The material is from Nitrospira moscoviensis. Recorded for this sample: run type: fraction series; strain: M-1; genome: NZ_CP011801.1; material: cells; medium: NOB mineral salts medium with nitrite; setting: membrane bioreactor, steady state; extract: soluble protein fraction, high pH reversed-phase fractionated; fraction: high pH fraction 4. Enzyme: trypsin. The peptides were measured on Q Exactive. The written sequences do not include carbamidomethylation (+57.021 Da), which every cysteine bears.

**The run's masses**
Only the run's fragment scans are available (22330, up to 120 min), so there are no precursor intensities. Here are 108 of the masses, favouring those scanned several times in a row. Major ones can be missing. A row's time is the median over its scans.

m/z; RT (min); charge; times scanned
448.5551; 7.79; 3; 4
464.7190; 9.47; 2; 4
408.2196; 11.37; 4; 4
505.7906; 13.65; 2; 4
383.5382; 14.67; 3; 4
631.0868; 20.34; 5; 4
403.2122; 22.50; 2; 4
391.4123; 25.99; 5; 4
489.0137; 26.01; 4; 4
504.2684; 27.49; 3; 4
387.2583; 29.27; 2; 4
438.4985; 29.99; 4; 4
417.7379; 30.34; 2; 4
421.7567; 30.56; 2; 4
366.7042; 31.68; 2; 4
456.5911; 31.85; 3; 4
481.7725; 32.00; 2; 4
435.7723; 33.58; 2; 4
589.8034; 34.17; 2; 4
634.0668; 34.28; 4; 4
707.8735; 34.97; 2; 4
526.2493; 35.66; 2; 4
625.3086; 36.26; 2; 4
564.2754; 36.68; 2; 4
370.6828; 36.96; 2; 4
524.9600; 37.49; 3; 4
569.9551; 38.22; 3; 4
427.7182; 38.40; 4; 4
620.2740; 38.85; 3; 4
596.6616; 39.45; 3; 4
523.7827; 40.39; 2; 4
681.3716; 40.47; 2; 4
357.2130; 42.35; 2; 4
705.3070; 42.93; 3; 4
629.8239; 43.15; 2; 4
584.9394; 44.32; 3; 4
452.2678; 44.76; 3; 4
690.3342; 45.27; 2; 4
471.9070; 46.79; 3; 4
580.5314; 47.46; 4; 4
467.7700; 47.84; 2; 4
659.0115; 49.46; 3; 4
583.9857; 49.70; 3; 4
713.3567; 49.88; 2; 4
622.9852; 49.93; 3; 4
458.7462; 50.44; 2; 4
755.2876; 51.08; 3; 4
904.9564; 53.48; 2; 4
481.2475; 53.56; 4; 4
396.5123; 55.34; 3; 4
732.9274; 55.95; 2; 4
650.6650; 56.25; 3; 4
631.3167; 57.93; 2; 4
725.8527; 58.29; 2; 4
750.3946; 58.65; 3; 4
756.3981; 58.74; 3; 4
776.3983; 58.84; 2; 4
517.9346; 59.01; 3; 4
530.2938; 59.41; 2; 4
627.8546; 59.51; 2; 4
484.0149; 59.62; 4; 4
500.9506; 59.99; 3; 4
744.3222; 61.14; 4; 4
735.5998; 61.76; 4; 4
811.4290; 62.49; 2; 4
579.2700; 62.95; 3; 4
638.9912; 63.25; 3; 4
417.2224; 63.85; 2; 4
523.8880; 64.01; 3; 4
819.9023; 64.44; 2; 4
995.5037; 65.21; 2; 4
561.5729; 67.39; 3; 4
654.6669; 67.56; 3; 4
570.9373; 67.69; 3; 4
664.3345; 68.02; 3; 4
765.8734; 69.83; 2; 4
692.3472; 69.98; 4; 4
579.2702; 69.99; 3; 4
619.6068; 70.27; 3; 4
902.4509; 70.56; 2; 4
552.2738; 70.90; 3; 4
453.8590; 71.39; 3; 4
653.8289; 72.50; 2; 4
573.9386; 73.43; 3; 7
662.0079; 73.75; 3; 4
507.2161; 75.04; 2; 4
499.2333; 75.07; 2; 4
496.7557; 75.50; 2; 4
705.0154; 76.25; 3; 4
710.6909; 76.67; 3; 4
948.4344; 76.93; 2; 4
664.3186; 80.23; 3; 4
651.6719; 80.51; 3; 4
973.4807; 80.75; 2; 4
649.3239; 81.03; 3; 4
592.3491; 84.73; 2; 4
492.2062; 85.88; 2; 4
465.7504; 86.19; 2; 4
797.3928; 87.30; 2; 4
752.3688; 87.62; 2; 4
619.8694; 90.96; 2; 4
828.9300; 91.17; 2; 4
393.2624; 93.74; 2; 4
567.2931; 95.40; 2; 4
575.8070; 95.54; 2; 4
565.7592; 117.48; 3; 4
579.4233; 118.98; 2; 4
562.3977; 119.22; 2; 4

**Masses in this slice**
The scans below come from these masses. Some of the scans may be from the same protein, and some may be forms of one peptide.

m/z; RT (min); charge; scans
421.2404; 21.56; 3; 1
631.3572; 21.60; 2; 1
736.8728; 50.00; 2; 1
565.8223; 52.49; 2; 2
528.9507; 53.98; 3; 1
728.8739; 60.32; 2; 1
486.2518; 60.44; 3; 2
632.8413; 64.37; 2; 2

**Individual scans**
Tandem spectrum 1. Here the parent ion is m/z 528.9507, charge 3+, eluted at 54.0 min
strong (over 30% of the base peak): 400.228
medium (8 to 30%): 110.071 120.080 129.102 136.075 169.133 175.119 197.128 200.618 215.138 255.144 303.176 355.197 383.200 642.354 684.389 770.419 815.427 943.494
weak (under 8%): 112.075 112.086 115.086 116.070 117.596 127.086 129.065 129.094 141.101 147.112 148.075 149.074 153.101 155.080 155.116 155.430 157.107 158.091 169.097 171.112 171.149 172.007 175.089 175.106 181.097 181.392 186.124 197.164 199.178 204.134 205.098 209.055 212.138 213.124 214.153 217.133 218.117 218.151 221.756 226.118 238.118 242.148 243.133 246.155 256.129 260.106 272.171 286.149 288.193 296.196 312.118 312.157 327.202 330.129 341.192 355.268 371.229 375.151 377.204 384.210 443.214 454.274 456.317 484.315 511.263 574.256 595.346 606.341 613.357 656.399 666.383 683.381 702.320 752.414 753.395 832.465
Proposed sequence: KILEEAMQLEPGAR
Estimated probability: 99%
What each peak is: imm R-NH3 112.086 | internal-PG-CO 127.086 | internal-GA 129.065 | internal-PG 155.080 | y1-H2O 157.107 | y1-NH3 158.091 | b3-H2O^2 169.133 | y1 175.119 | y4^2 200.618 | internal-QL-CO 214.153 | internal-LE-CO 215.138 | internal-PGA 226.118 | internal-QL 242.148 | internal-LE 243.133 | y2 246.155 | internal-MQ 260.106 | y3-NH3 286.149 | y3 303.176 | internal-EEA-H2O 312.118 | internal-EEA 330.129 | b3 355.268 | y4-NH3 383.200 | y4 400.228 | internal-LEEA 443.214 | a4 456.317 | b4 484.315 | y5-H2O 511.263 | b5-H2O 595.346 | b5 613.357 | y6 642.354 | a6 656.399 | b6-H2O 666.383 | b6 684.389 | y7-H2O 752.414 | y7-NH3 753.395 | y7 770.419 | b7 815.427 | b8 943.494

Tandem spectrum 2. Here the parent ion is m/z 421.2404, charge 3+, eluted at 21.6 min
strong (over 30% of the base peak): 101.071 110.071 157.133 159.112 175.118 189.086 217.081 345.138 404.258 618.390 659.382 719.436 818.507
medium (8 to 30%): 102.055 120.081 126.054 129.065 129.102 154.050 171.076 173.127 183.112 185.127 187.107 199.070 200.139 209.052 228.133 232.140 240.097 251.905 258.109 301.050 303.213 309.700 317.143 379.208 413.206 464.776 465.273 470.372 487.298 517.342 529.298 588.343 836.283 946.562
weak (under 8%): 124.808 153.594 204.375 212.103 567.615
Proposed sequence: VSEQVTTLTKR
Estimated probability: 99%
What each peak is: imm Q 101.071 | imm E 102.055 | a2 159.112 | y1 175.118 | b2 187.107 | internal-SE-CO 189.086 | internal-SE-H2O 199.070 | internal-QV-CO 200.139 | internal-SE 217.081 | internal-QV 228.133 | internal-EQ-H2O 240.097 | internal-EQ 258.109 | y2 303.213 | y5^2 309.700 | internal-SEQ 345.138 | y3 404.258 | y8-H2O^2 464.776 | y8-NH3^2 465.273 | y4 517.342 | y9-H2O^2 529.298 | y5 618.390 | y6 719.436 | y7 818.507 | y8 946.562

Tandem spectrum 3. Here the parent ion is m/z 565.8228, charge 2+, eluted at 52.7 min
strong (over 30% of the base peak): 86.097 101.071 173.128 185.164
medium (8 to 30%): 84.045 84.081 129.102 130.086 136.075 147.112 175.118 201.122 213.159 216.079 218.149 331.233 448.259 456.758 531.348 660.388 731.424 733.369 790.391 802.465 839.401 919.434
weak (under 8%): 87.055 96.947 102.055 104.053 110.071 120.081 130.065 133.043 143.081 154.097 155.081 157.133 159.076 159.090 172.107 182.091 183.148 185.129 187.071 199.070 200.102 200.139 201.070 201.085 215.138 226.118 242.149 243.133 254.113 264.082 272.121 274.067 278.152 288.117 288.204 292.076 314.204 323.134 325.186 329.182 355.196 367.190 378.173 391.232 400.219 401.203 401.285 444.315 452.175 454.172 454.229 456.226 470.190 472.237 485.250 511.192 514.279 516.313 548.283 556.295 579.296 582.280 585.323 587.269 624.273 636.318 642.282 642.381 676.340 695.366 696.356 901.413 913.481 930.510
Proposed sequence: SLQAAESLLAK
Estimated probability: 99%
What each peak is: imm E-H2O 84.045 | imm K-NH3 84.081 | imm L/I 86.097 | imm Q 101.071 | imm E 102.055 | y1-H2O 129.102 | y1-NH3 130.086 | internal-AA 143.081 | y1 147.112 | internal-LA-CO 157.133 | internal-QA-CO 172.107 | a2 173.128 | internal-LA 185.129 | internal-QA 200.102 | y2-H2O 200.139 | internal-AE 201.085 | b2 201.122 | y2 218.149 | internal-LQ 242.149 | internal-AAE-H2O 254.113 | internal-AAE 272.121 | internal-AES 288.117 | y3-NH3 314.204 | b3 329.182 | y3 331.233 | b4 400.219 | internal-AESL 401.203 | y4 444.315 | b5-NH3 454.229 | y9-H2O^2 456.758 | y5 531.348 | b6-H2O 582.280 | y6-H2O 642.381 | y6 660.388 | y7 731.424 | y8 802.465 | y9 930.510
Probably mixed in: VLEGPGMGLMK, charge 2, m/z 566.30; its peaks: b2 213.159 | y2 278.152 | y3 391.232 | y4 448.259 | y5 579.296 | y6 636.318 | y7 733.369 | y8 790.391 | y9 919.434

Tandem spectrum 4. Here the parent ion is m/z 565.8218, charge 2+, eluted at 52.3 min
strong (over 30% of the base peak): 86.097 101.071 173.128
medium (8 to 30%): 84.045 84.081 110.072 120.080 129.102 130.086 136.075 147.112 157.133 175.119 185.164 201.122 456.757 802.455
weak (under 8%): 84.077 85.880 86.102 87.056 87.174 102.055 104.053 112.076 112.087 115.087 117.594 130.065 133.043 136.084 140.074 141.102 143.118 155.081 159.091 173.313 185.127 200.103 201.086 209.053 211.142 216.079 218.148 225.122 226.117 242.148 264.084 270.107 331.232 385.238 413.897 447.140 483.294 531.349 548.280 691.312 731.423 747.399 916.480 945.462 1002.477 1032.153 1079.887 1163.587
Same precursor as scan 3 and at about the same time. Shared peaks include that scan's b2, y1, y2, y3, y5, y7 and y8.
Proposed sequence: SLQAAESLLAK
Estimated probability: 99%
What each peak is: imm E-H2O 84.045 | imm K-NH3 84.081 | imm L/I 86.097 | imm Q 101.071 | imm E 102.055 | y1-H2O 129.102 | y1-NH3 130.086 | y1 147.112 | a2 173.128 | b2 201.122 | y2 218.148 | y3 331.232 | internal-SLLA 385.238 | y9-H2O^2 456.757 | y5 531.349 | y7 731.423 | y8 802.455

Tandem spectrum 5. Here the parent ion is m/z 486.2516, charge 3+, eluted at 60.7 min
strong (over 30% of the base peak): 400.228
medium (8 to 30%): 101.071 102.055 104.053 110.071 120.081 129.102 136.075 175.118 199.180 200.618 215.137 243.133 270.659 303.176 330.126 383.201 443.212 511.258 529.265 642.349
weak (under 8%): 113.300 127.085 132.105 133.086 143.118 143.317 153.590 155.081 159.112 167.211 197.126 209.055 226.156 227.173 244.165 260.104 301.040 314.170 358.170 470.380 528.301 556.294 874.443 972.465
Against scan 1, this peptide measures about 128.10 Da lighter. Recurring here: that scan's y1, y3, y4, y4^2 and y6. Moved by the same mass: scan 1's b3 to 227.173 (b2 here), b6 to 556.294 (b5 here).
Proposed sequence: ILEEAMQLEPGAR
Estimated probability: 99%
What each peak is: imm Q 101.071 | imm E 102.055 | imm M 104.053 | internal-PG-CO 127.085 | internal-PG 155.081 | y1 175.118 | a2 199.180 | y4^2 200.618 | internal-LE-CO 215.137 | b2 227.173 | internal-LE 243.133 | internal-MQ 260.104 | y3 303.176 | internal-EEA 330.126 | y4-NH3 383.201 | y4 400.228 | internal-LEEA 443.212 | y5-H2O 511.258 | a5 528.301 | y5 529.265 | b5 556.294 | y6 642.349

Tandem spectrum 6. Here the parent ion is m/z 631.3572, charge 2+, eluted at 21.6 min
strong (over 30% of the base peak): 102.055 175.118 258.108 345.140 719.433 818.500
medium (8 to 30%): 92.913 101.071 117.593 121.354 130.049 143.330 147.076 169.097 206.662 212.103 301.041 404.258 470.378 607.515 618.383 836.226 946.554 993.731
Same neutral mass as scan 2, at another charge and at about the same time. The peaks in common include scan 2's y1, y3, y5, y6, y7 and y8.
Proposed sequence: VSEQVTTLTKR
Estimated probability: 99%
What each peak is: imm Q 101.071 | imm E 102.055 | b2-H2O 169.097 | y1 175.118 | internal-EQ 258.108 | y3 404.258 | y5 618.383 | y6 719.433 | y7 818.500 | y8 946.554

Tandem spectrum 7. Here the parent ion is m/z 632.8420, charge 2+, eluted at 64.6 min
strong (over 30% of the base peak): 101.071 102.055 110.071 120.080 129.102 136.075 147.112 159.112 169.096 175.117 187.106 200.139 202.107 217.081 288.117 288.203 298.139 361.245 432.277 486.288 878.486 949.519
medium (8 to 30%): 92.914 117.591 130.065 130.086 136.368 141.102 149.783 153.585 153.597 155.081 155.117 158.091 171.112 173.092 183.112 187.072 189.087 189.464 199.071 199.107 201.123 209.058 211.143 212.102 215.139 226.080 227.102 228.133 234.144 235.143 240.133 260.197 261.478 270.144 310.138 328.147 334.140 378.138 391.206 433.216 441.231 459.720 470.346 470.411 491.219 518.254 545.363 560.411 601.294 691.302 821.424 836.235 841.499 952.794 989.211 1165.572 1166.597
Proposed sequence: VSEAGEFLATIK
Estimated probability: 99%
What each peak is: imm E 102.055 | imm F 120.080 | y1-H2O 129.102 | y1-NH3 130.086 | y1 147.112 | a2 159.112 | b2-H2O 169.096 | b2 187.106 | y2 260.197 | internal-SEA 288.117 | b3-H2O 298.139 | internal-GEF 334.140 | y3 361.245 | y4 432.277 | y5 545.363 | y8 878.486 | y9 949.519

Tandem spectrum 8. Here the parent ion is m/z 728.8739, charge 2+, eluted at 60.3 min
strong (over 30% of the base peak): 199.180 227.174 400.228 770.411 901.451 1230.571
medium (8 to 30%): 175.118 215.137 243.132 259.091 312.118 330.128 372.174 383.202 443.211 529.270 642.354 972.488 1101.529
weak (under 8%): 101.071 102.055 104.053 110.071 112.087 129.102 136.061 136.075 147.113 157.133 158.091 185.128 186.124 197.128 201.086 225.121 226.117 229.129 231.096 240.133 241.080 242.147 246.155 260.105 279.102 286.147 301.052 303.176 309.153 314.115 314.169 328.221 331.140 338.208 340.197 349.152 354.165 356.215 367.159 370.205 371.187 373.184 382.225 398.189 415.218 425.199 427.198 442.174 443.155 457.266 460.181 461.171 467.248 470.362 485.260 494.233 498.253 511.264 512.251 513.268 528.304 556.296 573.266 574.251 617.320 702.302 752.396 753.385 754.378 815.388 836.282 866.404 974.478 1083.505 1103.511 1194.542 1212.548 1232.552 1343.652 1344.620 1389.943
The same neutral mass as scan 5, in a different charge state and at about the same time. The peaks in common include scan 5's b2, b5, y1, y3, y4, y5 and y6.
Proposed sequence: ILEEAMQLEPGAR
Estimated probability: 99%
What each peak is: imm Q 101.071 | imm E 102.055 | imm M 104.053 | imm R-NH3 112.087 | y1-NH3 158.091 | y1 175.118 | a2 199.180 | internal-EA 201.086 | internal-LE-CO 215.137 | internal-LE-H2O 225.121 | internal-PGA 226.117 | b2 227.174 | y2-NH3 229.129 | internal-EE-CO 231.096 | internal-EE-H2O 241.080 | internal-QL 242.147 | internal-LE 243.132 | y2 246.155 | internal-EE 259.091 | internal-MQ 260.105 | y3-NH3 286.147 | y3 303.176 | internal-EEA-H2O 312.118 | a3 328.221 | internal-EEA 330.128 | internal-AMQ 331.140 | b3-H2O 338.208 | internal-LEE-H2O 354.165 | b3 356.215 | internal-QLE 371.187 | internal-LEE 372.174 | y4-NH3 383.202 | y4 400.228 | internal-LEEA 443.211 | a4 457.266 | internal-EAMQ 460.181 | internal-EEAM 461.171 | b4-H2O 467.248 | b4 485.260 | y5-H2O 511.264 | y5 529.270 | b5 556.296 | y6 642.354 | y7-H2O 752.396 | y7-NH3 753.385 | y7 770.411 | b7 815.388 | y8 901.451 | y9 972.488 | y10 1101.529 | y11 1230.571 | y12 1343.652

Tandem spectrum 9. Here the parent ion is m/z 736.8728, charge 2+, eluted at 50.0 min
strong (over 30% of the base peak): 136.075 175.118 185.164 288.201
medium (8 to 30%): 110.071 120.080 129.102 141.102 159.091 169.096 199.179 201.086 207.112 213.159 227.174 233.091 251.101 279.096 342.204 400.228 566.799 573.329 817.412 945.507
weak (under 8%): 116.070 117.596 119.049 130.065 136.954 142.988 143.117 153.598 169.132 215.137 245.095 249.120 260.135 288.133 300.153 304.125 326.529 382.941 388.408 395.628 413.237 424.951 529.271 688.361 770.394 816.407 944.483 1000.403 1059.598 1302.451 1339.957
Compared with scan 8, this peptide measures about 16.00 Da heavier. Shared peaks include that scan's b2, y1, y4 and y5.
Proposed sequence: ILEEAM[Oxidation]QLEPGAR
Estimated probability: 90%
What each peak is: y1 175.118 | a2 199.179 | b2 227.174 | y4 400.228 | y5 529.271

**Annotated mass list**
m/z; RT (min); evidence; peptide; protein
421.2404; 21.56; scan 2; VSEQVTTLTKR; ihfB
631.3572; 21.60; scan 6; VSEQVTTLTKR; ihfB
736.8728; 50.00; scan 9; ILEEAM[Oxidation]QLEPGAR; Addiction module antitoxin RelB (A0A0K2GBQ8)
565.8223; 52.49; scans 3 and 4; SLQAAESLLAK; HEPN domain-containing protein (A0A0K2G7T1)
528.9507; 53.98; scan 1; KILEEAMQLEPGAR; Addiction module antitoxin RelB (A0A0K2GBQ8)
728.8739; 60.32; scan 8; ILEEAMQLEPGAR; Addiction module antitoxin RelB (A0A0K2GBQ8)
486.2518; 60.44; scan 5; ILEEAMQLEPGAR; Addiction module antitoxin RelB (A0A0K2GBQ8)
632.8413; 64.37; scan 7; VSEAGEFLATIK; HEPN domain-containing protein (A0A0K2G7T1)

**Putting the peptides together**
- Scans 1, 5, 8 and 9: 2 peptides of Addiction module antitoxin RelB (NITMOv2_1884, A0A0K2GBQ8). These scans cover residues 7-20 of its 76 residues.
- Scans 3, 4 and 7: 2 peptides of HEPN domain-containing protein (NITMOv2_0577, A0A0K2G7T1). These scans cover residues 20-30 and 114-125 of its 130 residues.